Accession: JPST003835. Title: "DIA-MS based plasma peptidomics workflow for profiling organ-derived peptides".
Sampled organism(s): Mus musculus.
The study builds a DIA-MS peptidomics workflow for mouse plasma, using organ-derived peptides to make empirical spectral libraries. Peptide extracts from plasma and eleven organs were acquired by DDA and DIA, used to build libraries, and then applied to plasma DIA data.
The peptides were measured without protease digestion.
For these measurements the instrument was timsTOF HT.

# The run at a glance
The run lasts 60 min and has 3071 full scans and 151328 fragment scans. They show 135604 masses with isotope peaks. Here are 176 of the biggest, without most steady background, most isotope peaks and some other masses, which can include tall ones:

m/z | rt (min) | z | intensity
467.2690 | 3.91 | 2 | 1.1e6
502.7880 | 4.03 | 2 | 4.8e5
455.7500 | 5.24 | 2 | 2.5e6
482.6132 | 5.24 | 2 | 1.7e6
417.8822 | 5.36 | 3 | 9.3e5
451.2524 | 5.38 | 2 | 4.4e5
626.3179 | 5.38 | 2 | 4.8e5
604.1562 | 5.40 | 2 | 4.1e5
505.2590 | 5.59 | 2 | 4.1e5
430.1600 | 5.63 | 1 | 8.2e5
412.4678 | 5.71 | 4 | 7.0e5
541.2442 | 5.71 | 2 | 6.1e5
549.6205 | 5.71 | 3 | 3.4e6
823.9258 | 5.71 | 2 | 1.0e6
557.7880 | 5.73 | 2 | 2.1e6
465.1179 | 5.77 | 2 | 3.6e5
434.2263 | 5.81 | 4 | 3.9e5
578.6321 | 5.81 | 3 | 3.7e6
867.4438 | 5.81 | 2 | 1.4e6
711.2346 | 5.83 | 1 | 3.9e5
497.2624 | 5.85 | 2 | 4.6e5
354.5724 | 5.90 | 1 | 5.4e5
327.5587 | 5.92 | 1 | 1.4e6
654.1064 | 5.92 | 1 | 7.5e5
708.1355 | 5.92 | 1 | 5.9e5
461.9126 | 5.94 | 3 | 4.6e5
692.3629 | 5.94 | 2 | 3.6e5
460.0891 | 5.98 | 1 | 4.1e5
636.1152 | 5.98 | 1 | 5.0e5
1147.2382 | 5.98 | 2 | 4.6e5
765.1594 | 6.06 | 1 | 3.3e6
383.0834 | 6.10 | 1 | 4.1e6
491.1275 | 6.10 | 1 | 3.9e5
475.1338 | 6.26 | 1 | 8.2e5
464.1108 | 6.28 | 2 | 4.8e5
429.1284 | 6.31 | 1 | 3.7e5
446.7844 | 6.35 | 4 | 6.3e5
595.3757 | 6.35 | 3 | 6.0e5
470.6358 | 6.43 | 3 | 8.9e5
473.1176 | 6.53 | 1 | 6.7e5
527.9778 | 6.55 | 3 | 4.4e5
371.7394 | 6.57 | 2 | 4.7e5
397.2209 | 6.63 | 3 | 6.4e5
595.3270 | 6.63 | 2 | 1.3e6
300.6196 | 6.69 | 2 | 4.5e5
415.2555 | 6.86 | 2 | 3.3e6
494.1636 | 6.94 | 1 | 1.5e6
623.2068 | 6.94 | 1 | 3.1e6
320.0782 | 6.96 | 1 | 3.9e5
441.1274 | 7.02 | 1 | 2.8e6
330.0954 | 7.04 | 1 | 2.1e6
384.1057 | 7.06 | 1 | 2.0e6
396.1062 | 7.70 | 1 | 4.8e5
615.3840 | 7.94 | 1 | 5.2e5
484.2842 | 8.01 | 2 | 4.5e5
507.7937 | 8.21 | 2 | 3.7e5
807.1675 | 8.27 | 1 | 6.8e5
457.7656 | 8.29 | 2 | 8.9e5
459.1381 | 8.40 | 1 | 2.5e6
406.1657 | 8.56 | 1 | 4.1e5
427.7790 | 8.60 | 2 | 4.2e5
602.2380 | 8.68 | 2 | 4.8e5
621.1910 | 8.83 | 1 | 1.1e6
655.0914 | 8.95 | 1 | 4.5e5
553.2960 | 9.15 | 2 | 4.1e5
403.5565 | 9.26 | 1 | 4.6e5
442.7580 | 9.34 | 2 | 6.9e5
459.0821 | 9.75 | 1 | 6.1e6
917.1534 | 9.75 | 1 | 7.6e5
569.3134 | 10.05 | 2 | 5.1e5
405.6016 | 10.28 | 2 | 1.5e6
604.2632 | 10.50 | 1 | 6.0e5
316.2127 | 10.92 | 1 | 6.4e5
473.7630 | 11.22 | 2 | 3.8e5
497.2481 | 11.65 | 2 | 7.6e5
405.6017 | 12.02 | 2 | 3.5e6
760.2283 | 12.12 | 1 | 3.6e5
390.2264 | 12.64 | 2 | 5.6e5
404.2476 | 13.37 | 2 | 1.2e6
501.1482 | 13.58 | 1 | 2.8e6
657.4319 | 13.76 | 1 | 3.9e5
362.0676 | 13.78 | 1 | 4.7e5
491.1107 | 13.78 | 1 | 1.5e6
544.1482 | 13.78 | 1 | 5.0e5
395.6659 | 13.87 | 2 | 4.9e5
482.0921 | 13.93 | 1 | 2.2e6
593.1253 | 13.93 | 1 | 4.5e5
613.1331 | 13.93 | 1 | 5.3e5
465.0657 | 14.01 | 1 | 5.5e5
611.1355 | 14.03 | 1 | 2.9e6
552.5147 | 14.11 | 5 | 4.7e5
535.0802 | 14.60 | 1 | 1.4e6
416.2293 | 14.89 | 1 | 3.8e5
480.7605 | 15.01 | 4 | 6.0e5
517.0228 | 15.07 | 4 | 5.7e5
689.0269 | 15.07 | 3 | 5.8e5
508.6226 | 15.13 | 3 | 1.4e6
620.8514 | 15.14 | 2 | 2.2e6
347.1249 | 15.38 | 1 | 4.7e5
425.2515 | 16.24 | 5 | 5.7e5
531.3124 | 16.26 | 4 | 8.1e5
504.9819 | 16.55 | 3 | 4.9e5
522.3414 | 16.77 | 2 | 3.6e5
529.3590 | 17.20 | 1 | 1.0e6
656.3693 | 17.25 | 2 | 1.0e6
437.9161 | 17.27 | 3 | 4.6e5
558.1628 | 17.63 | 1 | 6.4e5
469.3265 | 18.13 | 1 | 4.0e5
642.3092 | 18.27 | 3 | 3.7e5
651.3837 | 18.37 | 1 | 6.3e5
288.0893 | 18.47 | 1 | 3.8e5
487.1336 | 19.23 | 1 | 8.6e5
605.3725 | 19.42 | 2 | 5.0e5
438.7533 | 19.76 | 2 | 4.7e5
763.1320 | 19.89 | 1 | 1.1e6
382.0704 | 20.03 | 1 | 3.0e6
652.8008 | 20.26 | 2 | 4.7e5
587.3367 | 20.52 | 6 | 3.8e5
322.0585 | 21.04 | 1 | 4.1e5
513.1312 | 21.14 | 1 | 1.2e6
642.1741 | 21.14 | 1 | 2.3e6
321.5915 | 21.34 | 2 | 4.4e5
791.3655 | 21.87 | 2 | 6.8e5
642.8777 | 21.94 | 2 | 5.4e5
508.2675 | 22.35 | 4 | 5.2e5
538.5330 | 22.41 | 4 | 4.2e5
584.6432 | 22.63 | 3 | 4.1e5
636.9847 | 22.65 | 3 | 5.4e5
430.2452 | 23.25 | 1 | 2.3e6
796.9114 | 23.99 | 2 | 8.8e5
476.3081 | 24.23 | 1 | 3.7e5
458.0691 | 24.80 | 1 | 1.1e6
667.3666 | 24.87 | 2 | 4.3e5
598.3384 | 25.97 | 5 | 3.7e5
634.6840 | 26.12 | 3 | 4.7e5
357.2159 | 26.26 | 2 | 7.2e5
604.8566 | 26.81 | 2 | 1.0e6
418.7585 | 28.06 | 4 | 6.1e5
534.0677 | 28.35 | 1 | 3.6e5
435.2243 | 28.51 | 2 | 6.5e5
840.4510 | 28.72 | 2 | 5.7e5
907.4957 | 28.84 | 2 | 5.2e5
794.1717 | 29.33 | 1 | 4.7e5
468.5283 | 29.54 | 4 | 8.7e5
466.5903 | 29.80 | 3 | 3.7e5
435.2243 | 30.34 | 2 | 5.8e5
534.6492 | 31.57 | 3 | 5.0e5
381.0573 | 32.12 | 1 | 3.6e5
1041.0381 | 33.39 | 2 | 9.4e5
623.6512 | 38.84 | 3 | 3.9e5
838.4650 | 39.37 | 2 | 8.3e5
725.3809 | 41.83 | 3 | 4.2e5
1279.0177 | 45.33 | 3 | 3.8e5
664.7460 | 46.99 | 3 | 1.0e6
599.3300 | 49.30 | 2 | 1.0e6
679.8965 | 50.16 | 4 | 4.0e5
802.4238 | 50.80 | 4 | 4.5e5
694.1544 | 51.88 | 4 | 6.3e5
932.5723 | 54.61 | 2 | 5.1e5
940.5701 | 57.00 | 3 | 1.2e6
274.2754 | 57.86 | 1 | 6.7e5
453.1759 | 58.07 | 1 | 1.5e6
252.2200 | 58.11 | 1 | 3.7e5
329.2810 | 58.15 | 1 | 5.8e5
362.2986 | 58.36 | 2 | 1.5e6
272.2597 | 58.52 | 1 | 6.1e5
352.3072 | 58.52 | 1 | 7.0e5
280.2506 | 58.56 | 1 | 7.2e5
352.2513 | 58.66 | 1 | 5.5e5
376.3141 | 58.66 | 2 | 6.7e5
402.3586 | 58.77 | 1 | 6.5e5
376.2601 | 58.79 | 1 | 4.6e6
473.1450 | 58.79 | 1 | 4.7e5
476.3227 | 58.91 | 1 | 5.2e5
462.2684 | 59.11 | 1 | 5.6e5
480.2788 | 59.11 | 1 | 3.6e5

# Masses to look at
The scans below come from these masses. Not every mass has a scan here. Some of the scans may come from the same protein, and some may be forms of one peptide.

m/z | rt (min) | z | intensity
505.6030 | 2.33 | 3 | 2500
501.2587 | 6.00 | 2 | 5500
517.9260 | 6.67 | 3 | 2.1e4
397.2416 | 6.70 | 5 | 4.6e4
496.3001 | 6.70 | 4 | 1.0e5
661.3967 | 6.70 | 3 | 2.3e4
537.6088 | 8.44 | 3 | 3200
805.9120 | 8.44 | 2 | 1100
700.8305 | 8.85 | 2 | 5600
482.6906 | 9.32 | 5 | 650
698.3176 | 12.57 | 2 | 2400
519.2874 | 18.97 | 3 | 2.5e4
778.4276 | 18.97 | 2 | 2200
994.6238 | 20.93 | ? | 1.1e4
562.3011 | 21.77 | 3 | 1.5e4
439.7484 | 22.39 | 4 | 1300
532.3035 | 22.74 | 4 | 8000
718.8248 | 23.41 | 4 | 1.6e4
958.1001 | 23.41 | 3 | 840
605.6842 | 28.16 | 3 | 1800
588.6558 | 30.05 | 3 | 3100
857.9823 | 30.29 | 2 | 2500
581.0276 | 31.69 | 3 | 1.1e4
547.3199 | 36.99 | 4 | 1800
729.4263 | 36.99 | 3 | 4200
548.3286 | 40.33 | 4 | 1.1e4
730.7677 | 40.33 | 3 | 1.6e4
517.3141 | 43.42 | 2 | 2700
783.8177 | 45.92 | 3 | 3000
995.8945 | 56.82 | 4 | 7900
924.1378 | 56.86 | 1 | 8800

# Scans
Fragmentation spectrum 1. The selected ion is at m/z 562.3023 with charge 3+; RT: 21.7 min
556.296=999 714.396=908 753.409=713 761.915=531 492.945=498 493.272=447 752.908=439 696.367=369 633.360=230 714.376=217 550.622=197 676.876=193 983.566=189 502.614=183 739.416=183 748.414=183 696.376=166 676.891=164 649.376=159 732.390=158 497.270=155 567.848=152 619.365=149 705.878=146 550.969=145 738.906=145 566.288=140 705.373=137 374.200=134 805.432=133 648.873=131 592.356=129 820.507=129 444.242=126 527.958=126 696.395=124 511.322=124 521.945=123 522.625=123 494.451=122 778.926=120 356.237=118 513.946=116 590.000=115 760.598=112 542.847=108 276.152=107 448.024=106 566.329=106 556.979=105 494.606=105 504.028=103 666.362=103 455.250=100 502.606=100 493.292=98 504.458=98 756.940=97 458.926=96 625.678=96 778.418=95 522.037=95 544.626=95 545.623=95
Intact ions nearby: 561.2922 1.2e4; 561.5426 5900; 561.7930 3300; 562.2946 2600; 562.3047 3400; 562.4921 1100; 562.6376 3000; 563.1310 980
Likeliest peptide: EQMNKAYKRLFLSG (99%)
Protein: Mitochondrial 2-oxoglutarate/malate carrier protein (Slc25a11, Q9CR62)
Peak assignments: 276.15 (y3), 556.30 (precursor-H2O 3+), 566.29 (b9-H2O 2+), 648.87 (y11 2+), 649.38 (y11 2+ isotope), 696.37 (b11-H2O 2+), 705.37 (b11 2+), 705.88 (y12-NH3 2+), 714.40 (y12 2+), 752.91 (b12-H2O 2+), 753.41 (b12-NH3 2+), 761.92 (b12 2+), 778.42 (y13 2+), 778.93 (y13 2+ isotope), 805.43 (b13 2+), 820.51 (y7), 983.57 (y8)

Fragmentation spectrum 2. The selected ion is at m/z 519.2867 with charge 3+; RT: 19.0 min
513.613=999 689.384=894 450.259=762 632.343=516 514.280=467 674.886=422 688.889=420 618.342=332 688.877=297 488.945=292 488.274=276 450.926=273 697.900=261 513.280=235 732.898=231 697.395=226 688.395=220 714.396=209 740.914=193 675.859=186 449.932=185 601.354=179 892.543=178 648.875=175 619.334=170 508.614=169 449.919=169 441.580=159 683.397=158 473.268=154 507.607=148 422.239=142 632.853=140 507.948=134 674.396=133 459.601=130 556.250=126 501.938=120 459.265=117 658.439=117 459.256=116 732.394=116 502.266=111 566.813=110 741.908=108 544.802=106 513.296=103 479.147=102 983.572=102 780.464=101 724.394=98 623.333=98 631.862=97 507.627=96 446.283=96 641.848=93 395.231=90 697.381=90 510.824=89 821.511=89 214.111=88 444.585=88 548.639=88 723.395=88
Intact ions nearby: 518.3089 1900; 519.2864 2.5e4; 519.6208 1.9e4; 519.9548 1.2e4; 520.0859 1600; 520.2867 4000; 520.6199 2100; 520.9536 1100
Relative to scan 1, the neutral mass is about 129.05 Da lighter. Recurring here: that scan's y8, y11 2+ and y12 2+. Moved by the same mass, divided by the ion's charge: scan 1's b12 2+ to 697.40 (b11 2+ here), b13 2+ to 740.91 (b12 2+ here).
Likeliest peptide: QMNKAYKRLFLSG (90%)
Protein: Mitochondrial 2-oxoglutarate/malate carrier protein (Slc25a11, Q9CR62)
Peak assignments: 502.27 (b8-NH3 2+), 513.28 (precursor-H2O 3+), 513.61 (precursor-NH3 3+), 556.25 (b5-NH3), 632.34 (b10-NH3 2+), 648.88 (y11 2+), 674.40 (y6-H2O), 688.40 (b11-H2O 2+), 688.88 (b11-NH3 2+), 697.40 (b11 2+), 697.90 (b11 2+ isotope), 714.40 (y12 2+), 732.39 (b12-NH3 2+), 740.91 (b12 2+), 983.57 (y8)

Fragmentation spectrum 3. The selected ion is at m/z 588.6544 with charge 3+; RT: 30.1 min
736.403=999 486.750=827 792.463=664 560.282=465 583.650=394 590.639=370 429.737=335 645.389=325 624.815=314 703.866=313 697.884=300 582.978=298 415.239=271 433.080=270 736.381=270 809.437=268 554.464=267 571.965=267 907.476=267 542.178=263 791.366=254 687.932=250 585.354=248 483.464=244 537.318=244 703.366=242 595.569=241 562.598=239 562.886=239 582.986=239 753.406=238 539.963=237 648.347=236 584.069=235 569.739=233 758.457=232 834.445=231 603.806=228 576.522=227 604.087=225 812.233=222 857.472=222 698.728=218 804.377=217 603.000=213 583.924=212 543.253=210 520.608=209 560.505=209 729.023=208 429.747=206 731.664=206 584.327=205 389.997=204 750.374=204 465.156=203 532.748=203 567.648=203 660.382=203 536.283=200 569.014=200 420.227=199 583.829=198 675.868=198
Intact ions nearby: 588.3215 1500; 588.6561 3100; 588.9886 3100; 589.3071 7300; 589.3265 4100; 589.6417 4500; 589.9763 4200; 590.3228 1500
Likeliest peptide: PPQLHNGLDFSAKVIQ (90%)
Protein: Phosphoenolpyruvate carboxykinase, cytosolic [GTP] (Pck1, Q9Z2V4)
Peak assignments: 420.23 (b8-H2O 2+), 486.75 (b9 2+), 560.28 (b10 2+), 582.98 (precursor-NH3 3+), 603.81 (b11 2+), 645.39 (y6), 703.37 (b13 2+), 703.87 (b13 2+ isotope), 792.46 (y7), 809.44 (b15 2+), 857.47 (b8), 907.48 (y8)

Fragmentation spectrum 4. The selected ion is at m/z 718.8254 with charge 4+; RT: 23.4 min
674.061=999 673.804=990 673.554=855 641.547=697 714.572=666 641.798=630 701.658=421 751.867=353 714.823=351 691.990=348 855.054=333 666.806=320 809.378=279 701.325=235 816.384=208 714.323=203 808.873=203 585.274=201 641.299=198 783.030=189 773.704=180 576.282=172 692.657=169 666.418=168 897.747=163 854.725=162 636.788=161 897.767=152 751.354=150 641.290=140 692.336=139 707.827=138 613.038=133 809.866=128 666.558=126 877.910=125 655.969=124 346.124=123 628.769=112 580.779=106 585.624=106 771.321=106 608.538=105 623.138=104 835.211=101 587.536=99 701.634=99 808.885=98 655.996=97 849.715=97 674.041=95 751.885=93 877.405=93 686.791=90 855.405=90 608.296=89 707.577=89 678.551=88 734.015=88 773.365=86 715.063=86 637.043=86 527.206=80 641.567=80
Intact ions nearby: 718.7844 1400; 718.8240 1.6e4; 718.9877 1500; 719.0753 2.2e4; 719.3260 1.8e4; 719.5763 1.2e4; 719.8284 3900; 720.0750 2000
Likeliest peptide: RNLRYNTASYFDDHPNHPFTDEY (90%)
Protein: 3-alpha-hydroxysteroid dehydrogenase type 1 (Akr1c14, Q91WT7)
Peak assignments: 527.21 (y4), 585.27 (b14 3+), 628.77 (y10 2+), 701.33 (b17 3+), 701.66 (b17 3+ isotope), 714.32 (precursor-H2O 4+), 714.57 (precursor-NH3 4+), 714.82 (precursor-NH3 4+ isotope), 751.35 (b12 2+), 771.32 (y6), 808.87 (b13 2+), 809.38 (b13 2+ isotope), 816.38 (b20 3+), 854.73 (b21 3+), 855.05 (b21 3+ isotope), 877.41 (b14 2+), 877.91 (b14 2+ isotope), 897.75 (b22 3+)

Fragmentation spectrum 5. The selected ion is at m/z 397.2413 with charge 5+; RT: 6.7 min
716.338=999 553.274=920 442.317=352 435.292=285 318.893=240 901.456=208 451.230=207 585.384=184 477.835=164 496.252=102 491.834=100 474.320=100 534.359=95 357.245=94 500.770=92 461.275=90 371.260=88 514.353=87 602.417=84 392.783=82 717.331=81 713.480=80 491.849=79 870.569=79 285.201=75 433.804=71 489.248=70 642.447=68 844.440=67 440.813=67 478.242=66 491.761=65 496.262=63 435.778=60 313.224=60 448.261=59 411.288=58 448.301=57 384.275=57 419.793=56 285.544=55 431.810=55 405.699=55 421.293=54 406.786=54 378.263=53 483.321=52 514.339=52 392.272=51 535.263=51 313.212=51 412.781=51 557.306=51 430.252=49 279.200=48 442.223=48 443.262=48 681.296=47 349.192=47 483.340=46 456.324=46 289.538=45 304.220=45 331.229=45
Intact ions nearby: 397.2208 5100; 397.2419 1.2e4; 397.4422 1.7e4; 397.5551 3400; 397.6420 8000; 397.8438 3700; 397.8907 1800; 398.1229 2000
Likeliest peptide: AKRTKKVGIVGKYGTRYG (99%)
Protein: Large ribosomal subunit protein eL43 (Rpl37a, P61514)
Peak assignments: 357.25 (b6 2+), 435.29 (b8 2+), 442.22 (y8-H2O 2+), 451.23 (y8 2+), 478.24 (y4-H2O), 483.32 (b9-NH3 2+), 491.76 (y9-H2O 2+), 491.83 (b9 2+), 496.25 (y4), 500.77 (y9 2+), 535.26 (y5-H2O), 553.27 (y5), 557.31 (y10 2+), 585.38 (b5), 713.48 (b6), 716.34 (y6), 844.44 (y7), 901.46 (y8)

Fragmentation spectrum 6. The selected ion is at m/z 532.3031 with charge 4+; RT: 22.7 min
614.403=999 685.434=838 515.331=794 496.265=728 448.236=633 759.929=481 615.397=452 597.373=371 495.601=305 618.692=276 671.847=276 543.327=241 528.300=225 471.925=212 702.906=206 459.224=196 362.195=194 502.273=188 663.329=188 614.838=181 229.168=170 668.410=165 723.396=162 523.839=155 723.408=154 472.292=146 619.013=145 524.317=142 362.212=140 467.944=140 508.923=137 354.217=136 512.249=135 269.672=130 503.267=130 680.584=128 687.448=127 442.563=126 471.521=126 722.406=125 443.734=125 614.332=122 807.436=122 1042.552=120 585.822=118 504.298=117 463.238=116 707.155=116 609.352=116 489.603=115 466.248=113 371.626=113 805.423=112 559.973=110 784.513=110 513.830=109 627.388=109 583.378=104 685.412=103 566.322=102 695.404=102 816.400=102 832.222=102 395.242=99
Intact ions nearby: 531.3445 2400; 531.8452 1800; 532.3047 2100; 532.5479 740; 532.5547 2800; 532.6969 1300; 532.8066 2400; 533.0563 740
Likeliest peptide: TRTHINYGVKGDVAVIRIN (99%)
Protein: Trifunctional enzyme subunit alpha, mitochondrial (Hadha, Q8BMS1)
Peak assignments: 362.20 (b6 2+), 395.24 (y11 3+), 443.73 (b7 2+), 448.24 (b12 3+), 463.24 (b8-H2O 2+), 496.27 (b4), 515.33 (y4), 585.82 (b10 2+), 597.37 (y5-NH3), 609.35 (b5), 614.33 (b11 2+), 614.40 (y5), 614.84 (b11 2+ isotope), 663.33 (b12-NH3 2+), 668.41 (y6-NH3), 671.85 (b12 2+), 685.43 (y6), 723.40 (b6), 784.51 (y7), 1042.55 (b9)

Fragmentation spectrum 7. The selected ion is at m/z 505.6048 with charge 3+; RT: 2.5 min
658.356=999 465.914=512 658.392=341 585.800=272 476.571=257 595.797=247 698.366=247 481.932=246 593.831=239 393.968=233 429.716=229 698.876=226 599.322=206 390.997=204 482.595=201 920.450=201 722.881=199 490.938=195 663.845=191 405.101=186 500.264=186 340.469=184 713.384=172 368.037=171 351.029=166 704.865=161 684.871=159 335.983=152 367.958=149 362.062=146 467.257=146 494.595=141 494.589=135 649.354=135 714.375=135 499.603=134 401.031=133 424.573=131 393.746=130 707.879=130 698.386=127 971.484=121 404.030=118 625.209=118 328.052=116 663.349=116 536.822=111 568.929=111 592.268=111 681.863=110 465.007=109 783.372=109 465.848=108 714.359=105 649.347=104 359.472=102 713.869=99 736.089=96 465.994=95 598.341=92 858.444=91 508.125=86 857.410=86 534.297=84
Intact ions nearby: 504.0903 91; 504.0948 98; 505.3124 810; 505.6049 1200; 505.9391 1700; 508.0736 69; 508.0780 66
Likeliest peptide: AQEDREKGQKPKT (99%)
Protein: Mitochondrial import inner membrane translocase subunit TIM16 (Pam16, Q9CQV1)
Peak assignments: 393.75 (y7 2+), 499.60 (precursor-H2O 3+), 585.80 (b10 2+), 593.83 (y10 2+), 649.35 (y11-H2O 2+), 658.36 (y11 2+), 658.39 (y6), 698.37 (b12 2+), 713.38 (y12-H2O 2+), 713.87 (y12-NH3 2+), 714.38 (y12-NH3 2+ isotope), 857.41 (b7)

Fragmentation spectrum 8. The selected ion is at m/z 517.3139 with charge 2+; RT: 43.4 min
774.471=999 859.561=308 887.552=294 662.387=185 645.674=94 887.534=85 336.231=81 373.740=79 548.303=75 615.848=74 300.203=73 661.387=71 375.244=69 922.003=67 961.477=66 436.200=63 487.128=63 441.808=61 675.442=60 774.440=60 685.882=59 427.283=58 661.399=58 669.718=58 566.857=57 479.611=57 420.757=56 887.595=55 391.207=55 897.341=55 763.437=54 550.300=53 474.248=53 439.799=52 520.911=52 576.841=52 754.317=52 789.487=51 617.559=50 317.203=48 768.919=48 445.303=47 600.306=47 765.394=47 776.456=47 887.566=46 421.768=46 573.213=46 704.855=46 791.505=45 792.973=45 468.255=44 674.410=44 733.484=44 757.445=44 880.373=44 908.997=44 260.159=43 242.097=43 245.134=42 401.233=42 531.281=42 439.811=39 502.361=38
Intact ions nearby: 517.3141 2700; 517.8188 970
Likeliest peptide: MIRFILIQ (99%)
Protein: AP-2 complex subunit sigma (Ap2s1, P62743)
Peak assignments: 245.13 (b2), 260.16 (y2), 401.23 (b3), 531.28 (b4-NH3), 548.30 (b4), 661.39 (b5), 757.45 (b6-NH3), 774.47 (b6), 789.49 (y6), 859.56 (a7), 887.55 (b7)

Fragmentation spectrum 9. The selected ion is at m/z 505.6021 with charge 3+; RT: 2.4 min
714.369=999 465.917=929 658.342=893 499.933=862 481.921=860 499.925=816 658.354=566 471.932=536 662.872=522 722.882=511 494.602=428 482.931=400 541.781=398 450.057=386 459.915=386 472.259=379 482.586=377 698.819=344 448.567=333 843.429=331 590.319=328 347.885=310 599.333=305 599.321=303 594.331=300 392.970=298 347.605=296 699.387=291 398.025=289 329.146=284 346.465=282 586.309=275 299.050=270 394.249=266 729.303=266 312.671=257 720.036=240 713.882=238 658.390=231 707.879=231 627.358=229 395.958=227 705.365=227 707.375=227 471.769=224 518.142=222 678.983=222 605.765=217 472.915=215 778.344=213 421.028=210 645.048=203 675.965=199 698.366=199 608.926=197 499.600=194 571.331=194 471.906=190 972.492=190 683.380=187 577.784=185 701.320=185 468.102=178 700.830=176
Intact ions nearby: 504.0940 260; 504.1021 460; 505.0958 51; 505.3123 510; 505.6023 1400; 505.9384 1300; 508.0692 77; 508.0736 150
Same precursor as scan 7 and at about the same time. Recurring here: that scan's b12 2+, y6 and y11 2+.
Likeliest peptide: AQEDREKGQKPKT (90%)
Protein: Mitochondrial import inner membrane translocase subunit TIM16 (Pam16, Q9CQV1)
Peak assignments: 329.15 (b3), 481.92 (y12 3+), 499.60 (precursor-H2O 3+), 499.93 (precursor-NH3 3+), 658.35 (y11 2+), 658.39 (y6), 698.37 (b12 2+)

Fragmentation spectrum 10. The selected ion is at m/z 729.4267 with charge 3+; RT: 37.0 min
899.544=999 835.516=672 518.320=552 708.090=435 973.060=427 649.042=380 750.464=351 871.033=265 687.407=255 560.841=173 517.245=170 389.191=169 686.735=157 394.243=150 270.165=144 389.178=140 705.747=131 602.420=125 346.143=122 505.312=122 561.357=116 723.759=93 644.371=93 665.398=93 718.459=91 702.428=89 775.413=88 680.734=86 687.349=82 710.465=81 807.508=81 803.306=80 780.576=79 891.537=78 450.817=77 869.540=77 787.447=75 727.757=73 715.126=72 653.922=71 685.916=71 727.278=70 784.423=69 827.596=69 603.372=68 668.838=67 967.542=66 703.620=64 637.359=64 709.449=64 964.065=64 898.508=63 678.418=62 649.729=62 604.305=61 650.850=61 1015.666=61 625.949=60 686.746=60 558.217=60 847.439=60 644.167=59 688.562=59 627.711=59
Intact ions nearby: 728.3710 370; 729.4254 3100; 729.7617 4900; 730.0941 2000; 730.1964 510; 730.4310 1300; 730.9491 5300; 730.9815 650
Likeliest peptide: AGLM[Oxidation]GAGIAQVSVDKGLKTLLK (90%)
Protein: Trifunctional enzyme subunit alpha, mitochondrial (Hadha, Q8BMS1)
Peak assignments: 389.19 (b4), 450.82 (y8 2+), 517.25 (b6), 602.42 (y5), 649.04 (y19 3+), 686.74 (y20 3+), 687.35 (b8), 705.75 (y21 3+), 708.09 (precursor-CH4SO 3+), 723.76 (precursor-NH3 3+), 750.46 (y14 2+), 784.42 (b17-NH3 2+), 835.52 (y16 2+), 871.03 (y17 2+), 899.54 (y18 2+), 964.07 (y19-H2O 2+), 973.06 (y19 2+), 1015.67 (y9)

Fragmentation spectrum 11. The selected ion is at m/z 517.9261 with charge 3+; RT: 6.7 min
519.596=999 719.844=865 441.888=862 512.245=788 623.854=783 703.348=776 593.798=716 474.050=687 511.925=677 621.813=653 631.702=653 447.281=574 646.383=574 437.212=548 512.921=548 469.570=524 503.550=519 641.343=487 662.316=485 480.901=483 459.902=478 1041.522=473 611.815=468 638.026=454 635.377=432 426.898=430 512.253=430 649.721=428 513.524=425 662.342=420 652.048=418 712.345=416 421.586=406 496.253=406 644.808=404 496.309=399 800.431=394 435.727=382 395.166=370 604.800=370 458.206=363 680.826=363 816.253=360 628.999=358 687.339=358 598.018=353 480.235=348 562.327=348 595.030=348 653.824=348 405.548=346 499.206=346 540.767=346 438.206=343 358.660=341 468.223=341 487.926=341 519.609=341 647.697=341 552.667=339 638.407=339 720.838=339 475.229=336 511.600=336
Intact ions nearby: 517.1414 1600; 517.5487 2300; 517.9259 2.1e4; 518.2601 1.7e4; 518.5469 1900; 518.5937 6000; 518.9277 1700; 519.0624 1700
Likeliest peptide: LDHANNSSKKFYQ (99%)
Protein: Trifunctional enzyme subunit alpha, mitochondrial (Hadha, Q8BMS1)
Peak assignments: 435.73 (y7-NH3 2+), 437.21 (b4), 441.89 (y11 3+), 475.23 (b9-H2O 2+), 511.93 (precursor-H2O 3+), 512.25 (precursor-NH3 3+), 593.80 (y10 2+), 621.81 (b11 2+), 653.82 (y11-NH3 2+), 662.32 (y11 2+), 703.35 (b12 2+), 719.84 (y12 2+), 800.43 (y6)

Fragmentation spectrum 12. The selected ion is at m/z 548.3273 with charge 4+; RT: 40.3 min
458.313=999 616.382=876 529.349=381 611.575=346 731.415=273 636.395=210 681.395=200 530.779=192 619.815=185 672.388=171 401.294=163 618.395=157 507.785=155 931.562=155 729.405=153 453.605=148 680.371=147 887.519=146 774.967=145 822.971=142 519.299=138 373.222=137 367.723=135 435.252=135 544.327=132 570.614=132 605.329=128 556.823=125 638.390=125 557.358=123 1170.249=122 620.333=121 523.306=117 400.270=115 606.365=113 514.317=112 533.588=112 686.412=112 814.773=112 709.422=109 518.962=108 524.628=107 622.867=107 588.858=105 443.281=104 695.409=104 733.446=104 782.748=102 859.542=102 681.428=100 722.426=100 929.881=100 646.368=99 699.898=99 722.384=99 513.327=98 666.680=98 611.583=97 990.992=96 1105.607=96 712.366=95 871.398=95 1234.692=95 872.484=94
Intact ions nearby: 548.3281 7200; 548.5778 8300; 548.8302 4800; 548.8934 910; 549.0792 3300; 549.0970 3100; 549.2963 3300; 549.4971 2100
Likeliest peptide: SILKTEGLKGIYTGLSAGLLR (90%)
Protein: Mitochondrial 2-oxoglutarate/malate carrier protein (Slc25a11, Q9CR62)
Peak assignments: 401.29 (y3), 435.25 (b12 3+), 458.31 (y4), 514.32 (b10 2+), 529.35 (y5), 616.38 (y6), 672.39 (b6), 722.43 (b14-H2O 2+), 729.41 (b7), 731.42 (b14 2+), 822.97 (b16-NH3 2+), 887.52 (y9)

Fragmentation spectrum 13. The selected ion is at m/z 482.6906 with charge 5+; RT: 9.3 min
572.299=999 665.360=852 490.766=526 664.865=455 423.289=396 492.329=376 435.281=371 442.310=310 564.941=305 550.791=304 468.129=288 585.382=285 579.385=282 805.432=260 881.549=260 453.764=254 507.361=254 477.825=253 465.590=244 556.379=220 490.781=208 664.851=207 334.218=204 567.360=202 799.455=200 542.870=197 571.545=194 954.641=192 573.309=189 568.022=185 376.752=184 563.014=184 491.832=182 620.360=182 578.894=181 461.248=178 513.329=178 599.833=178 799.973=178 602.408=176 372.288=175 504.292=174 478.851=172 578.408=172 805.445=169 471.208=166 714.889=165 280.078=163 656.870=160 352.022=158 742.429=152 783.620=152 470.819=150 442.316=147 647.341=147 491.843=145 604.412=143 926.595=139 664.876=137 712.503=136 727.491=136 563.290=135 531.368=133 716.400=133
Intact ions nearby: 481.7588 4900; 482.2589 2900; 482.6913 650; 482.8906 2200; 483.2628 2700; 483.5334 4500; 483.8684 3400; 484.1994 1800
Relative to scan 5, the neutral mass is about 427.25 Da heavier. Shared peaks include scan 5's b5, b8 2+ and b9 2+. Moved by the same mass, divided by the ion's charge: scan 5's y8 2+ to 664.85 (y12 2+ here).
Likeliest peptide: AKRTKKVGIVGKYGTRYGASLR (90%)
Protein: Large ribosomal subunit protein eL43 (Rpl37a, P61514)
Peak assignments: 435.28 (b8 2+), 490.77 (y9 2+), 491.83 (b9 2+), 563.29 (y10-H2O 2+), 572.30 (y10 2+), 585.38 (b5), 664.85 (y12 2+), 799.46 (y15 2+), 805.43 (y7-NH3)

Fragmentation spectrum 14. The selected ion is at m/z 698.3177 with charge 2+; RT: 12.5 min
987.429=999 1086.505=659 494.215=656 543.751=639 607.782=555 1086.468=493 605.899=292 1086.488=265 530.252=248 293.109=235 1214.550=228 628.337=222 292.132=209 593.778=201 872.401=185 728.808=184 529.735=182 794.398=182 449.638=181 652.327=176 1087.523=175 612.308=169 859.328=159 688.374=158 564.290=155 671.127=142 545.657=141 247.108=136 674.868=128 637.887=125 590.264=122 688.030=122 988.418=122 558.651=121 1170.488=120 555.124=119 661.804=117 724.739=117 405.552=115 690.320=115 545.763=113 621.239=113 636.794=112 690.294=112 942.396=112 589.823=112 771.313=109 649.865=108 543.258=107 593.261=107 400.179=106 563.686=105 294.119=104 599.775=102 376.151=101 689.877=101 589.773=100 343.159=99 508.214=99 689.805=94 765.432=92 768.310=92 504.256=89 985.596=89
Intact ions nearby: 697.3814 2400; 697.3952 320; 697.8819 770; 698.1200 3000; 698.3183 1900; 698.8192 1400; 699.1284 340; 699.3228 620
Likeliest peptide: KPEVSSDEDVQY (99%)
Protein: Trifunctional enzyme subunit alpha, mitochondrial (Hadha, Q8BMS1)
Peak assignments: 292.13 (y2-H2O), 293.11 (y2-NH3), 494.22 (b9 2+), 543.75 (b10 2+), 607.78 (b11 2+), 628.34 (b6), 689.81 (precursor-NH3 2+), 768.31 (y6), 872.40 (b8), 987.43 (b9), 1086.49 (b10), 1170.49 (y10), 1214.55 (b11)

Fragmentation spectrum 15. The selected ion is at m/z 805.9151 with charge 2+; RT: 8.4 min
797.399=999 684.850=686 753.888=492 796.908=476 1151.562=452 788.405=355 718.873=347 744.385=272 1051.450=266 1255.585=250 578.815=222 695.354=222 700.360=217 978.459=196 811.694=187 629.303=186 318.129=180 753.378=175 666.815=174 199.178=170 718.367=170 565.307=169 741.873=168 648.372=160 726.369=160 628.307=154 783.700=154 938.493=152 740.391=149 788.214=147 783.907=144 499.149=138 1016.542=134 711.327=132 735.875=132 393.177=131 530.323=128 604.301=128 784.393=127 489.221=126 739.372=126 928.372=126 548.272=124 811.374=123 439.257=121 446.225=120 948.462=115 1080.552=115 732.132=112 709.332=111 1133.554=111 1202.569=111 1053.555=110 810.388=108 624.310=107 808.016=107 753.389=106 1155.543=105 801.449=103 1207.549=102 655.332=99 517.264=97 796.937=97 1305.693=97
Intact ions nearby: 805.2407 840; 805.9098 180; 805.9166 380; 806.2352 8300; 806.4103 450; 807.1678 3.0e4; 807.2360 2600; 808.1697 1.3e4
Likeliest peptide: EIITTDKTSKDTTAS (90%)
Protein: Trifunctional enzyme subunit alpha, mitochondrial (Hadha, Q8BMS1)
Peak assignments: 318.13 (TTD internal), 439.26 (b4-H2O), 446.23 (TTDK internal), 604.30 (y6-H2O), 628.31 (y12 2+), 655.33 (b6-H2O), 684.85 (y13 2+), 709.33 (y7), 744.39 (b14-H2O 2+), 753.39 (b14 2+), 796.91 (precursor-H2O 2+), 797.40 (precursor-NH3 2+), 801.45 (b7), 810.39 (y8), 938.49 (y9), 1255.59 (y12)

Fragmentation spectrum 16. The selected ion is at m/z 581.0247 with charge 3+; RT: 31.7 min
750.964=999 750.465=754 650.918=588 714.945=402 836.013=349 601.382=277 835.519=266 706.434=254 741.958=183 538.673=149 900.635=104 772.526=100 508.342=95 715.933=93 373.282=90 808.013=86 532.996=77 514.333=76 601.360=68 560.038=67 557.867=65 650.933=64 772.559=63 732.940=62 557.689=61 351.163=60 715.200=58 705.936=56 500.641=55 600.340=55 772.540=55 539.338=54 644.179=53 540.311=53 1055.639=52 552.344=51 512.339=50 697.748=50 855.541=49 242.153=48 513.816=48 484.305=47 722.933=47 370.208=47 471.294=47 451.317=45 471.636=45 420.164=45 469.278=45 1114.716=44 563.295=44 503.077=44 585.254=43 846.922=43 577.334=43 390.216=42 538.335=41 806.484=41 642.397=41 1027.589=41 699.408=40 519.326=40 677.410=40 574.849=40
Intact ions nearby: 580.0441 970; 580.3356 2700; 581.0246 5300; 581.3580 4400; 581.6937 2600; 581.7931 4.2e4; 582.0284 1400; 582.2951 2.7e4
Likeliest peptide: AGIAQVSVDKGLKTLLK (99%)
Protein: Trifunctional enzyme subunit alpha, mitochondrial (Hadha, Q8BMS1)
Peak assignments: 242.15 (b3), 370.21 (GIAQ internal), 373.28 (y3), 540.31 (b6), 557.87 (y10 2+), 601.38 (y11 2+), 642.40 (y12-NH3 2+), 650.92 (y12 2+), 705.94 (y13-H2O 2+), 706.43 (y13-NH3 2+), 714.95 (y13 2+), 741.96 (y14-NH3 2+), 750.47 (y14 2+), 750.96 (y14 2+ isotope), 772.53 (y7), 835.52 (y16 2+), 900.64 (y8), 1114.72 (y10)

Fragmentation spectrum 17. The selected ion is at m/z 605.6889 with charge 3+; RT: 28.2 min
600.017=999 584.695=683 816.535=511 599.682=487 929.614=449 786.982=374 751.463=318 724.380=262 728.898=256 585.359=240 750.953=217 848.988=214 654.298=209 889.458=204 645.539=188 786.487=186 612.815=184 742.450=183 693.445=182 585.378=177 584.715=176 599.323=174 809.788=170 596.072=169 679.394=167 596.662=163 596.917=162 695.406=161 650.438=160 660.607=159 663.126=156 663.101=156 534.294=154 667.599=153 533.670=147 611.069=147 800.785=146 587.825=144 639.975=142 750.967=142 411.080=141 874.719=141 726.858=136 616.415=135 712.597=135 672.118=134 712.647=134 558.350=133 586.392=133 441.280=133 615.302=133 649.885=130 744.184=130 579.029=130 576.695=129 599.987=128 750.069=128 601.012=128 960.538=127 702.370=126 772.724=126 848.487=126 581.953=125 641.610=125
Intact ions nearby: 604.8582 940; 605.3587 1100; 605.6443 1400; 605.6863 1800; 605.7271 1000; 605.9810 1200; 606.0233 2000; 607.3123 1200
Likeliest peptide: ENADSQIKLSIKRLVT (90%)
Protein: Histone H1.0 (H1-0, P10922)
Peak assignments: 599.68 (precursor-H2O 3+), 600.02 (precursor-NH3 3+), 616.42 (y5), 693.45 (y12 2+), 742.45 (y13-NH3 2+), 750.95 (y13 2+), 786.49 (y14 2+), 816.54 (y7), 848.49 (b15 2+), 848.99 (b15 2+ isotope), 929.61 (y8)

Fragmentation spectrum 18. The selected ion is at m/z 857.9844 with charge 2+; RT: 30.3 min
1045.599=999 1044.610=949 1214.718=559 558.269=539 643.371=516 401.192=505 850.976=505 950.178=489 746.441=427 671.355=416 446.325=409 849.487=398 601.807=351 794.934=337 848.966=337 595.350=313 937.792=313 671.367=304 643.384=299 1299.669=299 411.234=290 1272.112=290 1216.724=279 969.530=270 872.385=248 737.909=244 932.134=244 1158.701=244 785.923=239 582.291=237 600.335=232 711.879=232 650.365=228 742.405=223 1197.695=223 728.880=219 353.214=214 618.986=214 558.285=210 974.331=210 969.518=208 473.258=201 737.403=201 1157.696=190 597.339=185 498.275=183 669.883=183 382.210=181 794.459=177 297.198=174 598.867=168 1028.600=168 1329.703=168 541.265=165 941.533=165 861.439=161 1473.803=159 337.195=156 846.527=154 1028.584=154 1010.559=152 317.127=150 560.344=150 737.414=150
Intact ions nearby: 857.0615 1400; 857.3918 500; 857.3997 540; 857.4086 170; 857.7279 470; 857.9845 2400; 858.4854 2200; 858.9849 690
Likeliest peptide: AGLMGAGIAQVSVDKGLK (90%)
Protein: Trifunctional enzyme subunit alpha, mitochondrial (Hadha, Q8BMS1)
Peak assignments: 317.13 (MGAG internal), 558.27 (b7), 560.34 (y5), 643.37 (y13 2+), 671.36 (b8), 737.40 (y15 2+), 737.91 (y15 2+ isotope), 742.41 (b9), 746.44 (y7), 848.97 (precursor-H2O 2+), 969.52 (b11), 1044.61 (y10), 1157.70 (y11), 1158.70 (y11 isotope), 1197.70 (y12-NH3), 1214.72 (y12), 1473.80 (y15)

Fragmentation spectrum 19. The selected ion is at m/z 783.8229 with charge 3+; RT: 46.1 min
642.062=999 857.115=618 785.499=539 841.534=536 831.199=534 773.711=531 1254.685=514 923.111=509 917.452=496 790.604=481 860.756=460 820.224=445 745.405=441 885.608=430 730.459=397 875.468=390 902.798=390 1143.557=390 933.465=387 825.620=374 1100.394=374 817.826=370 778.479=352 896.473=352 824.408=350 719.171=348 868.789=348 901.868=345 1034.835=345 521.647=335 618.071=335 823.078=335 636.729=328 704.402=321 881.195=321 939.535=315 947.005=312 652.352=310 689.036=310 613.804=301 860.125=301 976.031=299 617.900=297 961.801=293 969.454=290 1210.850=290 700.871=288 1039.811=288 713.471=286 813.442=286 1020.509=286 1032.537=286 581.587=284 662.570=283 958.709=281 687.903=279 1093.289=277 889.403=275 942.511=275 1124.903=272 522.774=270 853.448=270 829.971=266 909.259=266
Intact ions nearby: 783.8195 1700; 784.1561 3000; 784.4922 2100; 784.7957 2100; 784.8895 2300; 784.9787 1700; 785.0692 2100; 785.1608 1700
Likeliest peptide: no peptide assigned

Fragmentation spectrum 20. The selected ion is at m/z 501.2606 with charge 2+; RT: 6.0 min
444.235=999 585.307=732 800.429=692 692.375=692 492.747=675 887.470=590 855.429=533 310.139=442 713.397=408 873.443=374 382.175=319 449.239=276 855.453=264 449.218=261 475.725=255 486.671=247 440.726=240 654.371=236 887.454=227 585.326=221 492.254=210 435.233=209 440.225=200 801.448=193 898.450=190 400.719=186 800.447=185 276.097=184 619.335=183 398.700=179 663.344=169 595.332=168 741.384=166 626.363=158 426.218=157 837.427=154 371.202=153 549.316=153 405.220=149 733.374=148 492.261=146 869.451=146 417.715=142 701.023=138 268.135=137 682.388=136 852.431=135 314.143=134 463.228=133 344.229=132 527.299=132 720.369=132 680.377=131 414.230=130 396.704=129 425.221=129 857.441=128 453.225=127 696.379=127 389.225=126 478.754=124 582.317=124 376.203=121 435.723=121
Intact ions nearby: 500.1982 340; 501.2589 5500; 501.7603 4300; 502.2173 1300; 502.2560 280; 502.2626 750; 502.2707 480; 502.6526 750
Likeliest peptide: NSSKKFYQ (99%)
Protein: Trifunctional enzyme subunit alpha, mitochondrial (Hadha, Q8BMS1)
Peak assignments: 310.14 (y2), 344.23 (SKK internal), 400.72 (y6 2+), 435.23 (y7-H2O 2+), 435.72 (y7-NH3 2+), 444.24 (y7 2+), 492.25 (precursor-H2O 2+), 492.75 (precursor-NH3 2+), 527.30 (b5-H2O), 585.31 (y4), 692.38 (b6), 696.38 (y5-NH3), 713.40 (y5), 800.43 (y6), 837.43 (b7-H2O), 855.43 (b7), 869.45 (y7-H2O), 887.47 (y7)

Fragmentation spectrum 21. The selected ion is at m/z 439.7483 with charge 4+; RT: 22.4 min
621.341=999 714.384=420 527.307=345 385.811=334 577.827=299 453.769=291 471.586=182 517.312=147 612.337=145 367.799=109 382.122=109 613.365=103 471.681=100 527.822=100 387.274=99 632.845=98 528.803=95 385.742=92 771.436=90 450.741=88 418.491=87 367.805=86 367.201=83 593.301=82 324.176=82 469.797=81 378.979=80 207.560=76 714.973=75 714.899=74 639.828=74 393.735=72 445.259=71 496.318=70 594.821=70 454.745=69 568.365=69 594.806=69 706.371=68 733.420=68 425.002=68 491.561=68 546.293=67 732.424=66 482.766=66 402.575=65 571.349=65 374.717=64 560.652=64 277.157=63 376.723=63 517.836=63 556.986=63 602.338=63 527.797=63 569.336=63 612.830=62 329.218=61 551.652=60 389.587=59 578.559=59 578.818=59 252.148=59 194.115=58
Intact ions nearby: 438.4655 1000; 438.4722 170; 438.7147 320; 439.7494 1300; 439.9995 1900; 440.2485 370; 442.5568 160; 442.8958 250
Likeliest peptide: SKLWSTFHRPELVR (99%)
Protein: 3-alpha-hydroxysteroid dehydrogenase type 1 (Akr1c14, Q91WT7)
Peak assignments: 329.22 (b3), 376.72 (y6-NH3 2+), 387.27 (y3), 445.26 (y7-NH3 2+), 453.77 (y7 2+), 527.31 (y8 2+), 556.99 (y13 3+), 577.83 (y9 2+), 602.34 (b5), 612.34 (y10-H2O 2+), 612.83 (y10-NH3 2+), 613.37 (y5), 621.34 (y10 2+), 714.38 (y11 2+)

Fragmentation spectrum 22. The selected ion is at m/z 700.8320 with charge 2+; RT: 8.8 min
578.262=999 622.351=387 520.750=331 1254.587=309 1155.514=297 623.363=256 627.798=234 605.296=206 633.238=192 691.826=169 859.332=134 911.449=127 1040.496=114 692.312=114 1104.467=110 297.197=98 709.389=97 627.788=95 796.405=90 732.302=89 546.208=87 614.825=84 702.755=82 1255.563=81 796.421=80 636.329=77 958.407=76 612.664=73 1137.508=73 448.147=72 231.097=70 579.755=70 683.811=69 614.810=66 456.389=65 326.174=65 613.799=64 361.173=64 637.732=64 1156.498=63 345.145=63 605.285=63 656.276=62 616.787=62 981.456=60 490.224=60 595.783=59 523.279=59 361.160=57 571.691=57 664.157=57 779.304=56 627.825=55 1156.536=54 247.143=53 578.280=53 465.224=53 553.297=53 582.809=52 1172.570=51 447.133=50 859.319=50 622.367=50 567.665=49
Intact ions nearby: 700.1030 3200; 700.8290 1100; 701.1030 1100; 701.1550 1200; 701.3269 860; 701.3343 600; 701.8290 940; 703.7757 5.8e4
Likeliest peptide: PAKPEVSSDEDVQ (99%)
Protein: Trifunctional enzyme subunit alpha, mitochondrial (Hadha, Q8BMS1)
Peak assignments: 297.20 (b3), 361.17 (y3), 520.75 (b10 2+), 523.28 (b5), 578.26 (b11 2+), 616.79 (y11 2+), 622.35 (b6), 627.80 (b12 2+), 691.83 (precursor-H2O 2+), 692.31 (precursor-NH3 2+), 709.39 (b7), 779.30 (y7), 796.42 (b8), 911.45 (b9), 1040.50 (b10), 1104.47 (y10), 1137.51 (b11-H2O), 1155.51 (b11), 1254.59 (b12)

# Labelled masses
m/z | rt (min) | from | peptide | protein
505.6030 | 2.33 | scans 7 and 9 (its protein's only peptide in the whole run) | AQEDREKGQKPKT | Pam16 (rests on one peptide)
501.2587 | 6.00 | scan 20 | NSSKKFYQ | Hadha
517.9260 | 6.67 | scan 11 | LDHANNSSKKFYQ | Hadha
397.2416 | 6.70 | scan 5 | AKRTKKVGIVGKYGTRYG | Rpl37a
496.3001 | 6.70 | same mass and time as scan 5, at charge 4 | AKRTKKVGIVGKYGTRYG | Rpl37a
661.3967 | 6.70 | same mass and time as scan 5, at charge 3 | AKRTKKVGIVGKYGTRYG | Rpl37a
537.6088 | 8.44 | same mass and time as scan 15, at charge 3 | EIITTDKTSKDTTAS | Hadha
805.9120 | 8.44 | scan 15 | EIITTDKTSKDTTAS | Hadha
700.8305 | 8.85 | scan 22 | PAKPEVSSDEDVQ | Hadha
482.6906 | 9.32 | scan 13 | AKRTKKVGIVGKYGTRYGASLR | Rpl37a
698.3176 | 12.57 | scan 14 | KPEVSSDEDVQY | Hadha
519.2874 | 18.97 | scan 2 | QMNKAYKRLFLSG | Slc25a11
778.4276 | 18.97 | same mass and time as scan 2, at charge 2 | QMNKAYKRLFLSG | Slc25a11
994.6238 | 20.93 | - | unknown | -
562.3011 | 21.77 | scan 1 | EQMNKAYKRLFLSG | Slc25a11
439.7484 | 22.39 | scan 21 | SKLWSTFHRPELVR | Akr1c14
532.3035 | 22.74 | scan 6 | TRTHINYGVKGDVAVIRIN | Hadha
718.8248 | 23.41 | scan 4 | RNLRYNTASYFDDHPNHPFTDEY | Akr1c14
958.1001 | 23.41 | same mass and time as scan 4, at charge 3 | RNLRYNTASYFDDHPNHPFTDEY | Akr1c14
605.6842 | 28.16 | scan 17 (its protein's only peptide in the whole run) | ENADSQIKLSIKRLVT | H1-0 (rests on one peptide)
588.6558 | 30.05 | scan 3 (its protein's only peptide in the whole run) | PPQLHNGLDFSAKVIQ | Pck1 (rests on one peptide)
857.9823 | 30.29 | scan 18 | AGLMGAGIAQVSVDKGLK | Hadha
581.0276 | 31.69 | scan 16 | AGIAQVSVDKGLKTLLK | Hadha
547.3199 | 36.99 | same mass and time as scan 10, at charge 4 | AGLM[Oxidation]GAGIAQVSVDKGLKTLLK | Hadha
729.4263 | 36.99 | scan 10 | AGLM[Oxidation]GAGIAQVSVDKGLKTLLK | Hadha
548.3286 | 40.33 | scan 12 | SILKTEGLKGIYTGLSAGLLR | Slc25a11
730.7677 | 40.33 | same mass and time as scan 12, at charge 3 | SILKTEGLKGIYTGLSAGLLR | Slc25a11
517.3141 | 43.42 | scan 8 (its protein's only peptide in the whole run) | MIRFILIQ | Ap2s1 (rests on one peptide)
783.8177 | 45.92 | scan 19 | unknown | -
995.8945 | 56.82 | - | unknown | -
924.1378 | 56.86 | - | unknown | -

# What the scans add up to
- Scans 1, 2 and 12: 3 peptides of Mitochondrial 2-oxoglutarate/malate carrier protein (Slc25a11, Q9CR62). These scans cover residues 70-90 and 301-314 of its 314 residues.
- Scans 4 and 21: 2 peptides of 3-alpha-hydroxysteroid dehydrogenase type 1 (Akr1c14, Q91WT7). These scans cover residues 83-96 and 301-323 of its 323 residues.
- Scans 5 and 13: 2 peptides of Large ribosomal subunit protein eL43 (Rpl37a, P61514). These scans cover residues 2-23 of its 92 residues.
- Scans 6, 10, 11, 14, 15, 16, 18, 20 and 22: 9 peptides of Trifunctional enzyme subunit alpha, mitochondrial (Hadha, Q8BMS1). These scans cover residues 37-55, 369-390, 510-524, 662-675 and 751-763 of its 763 residues.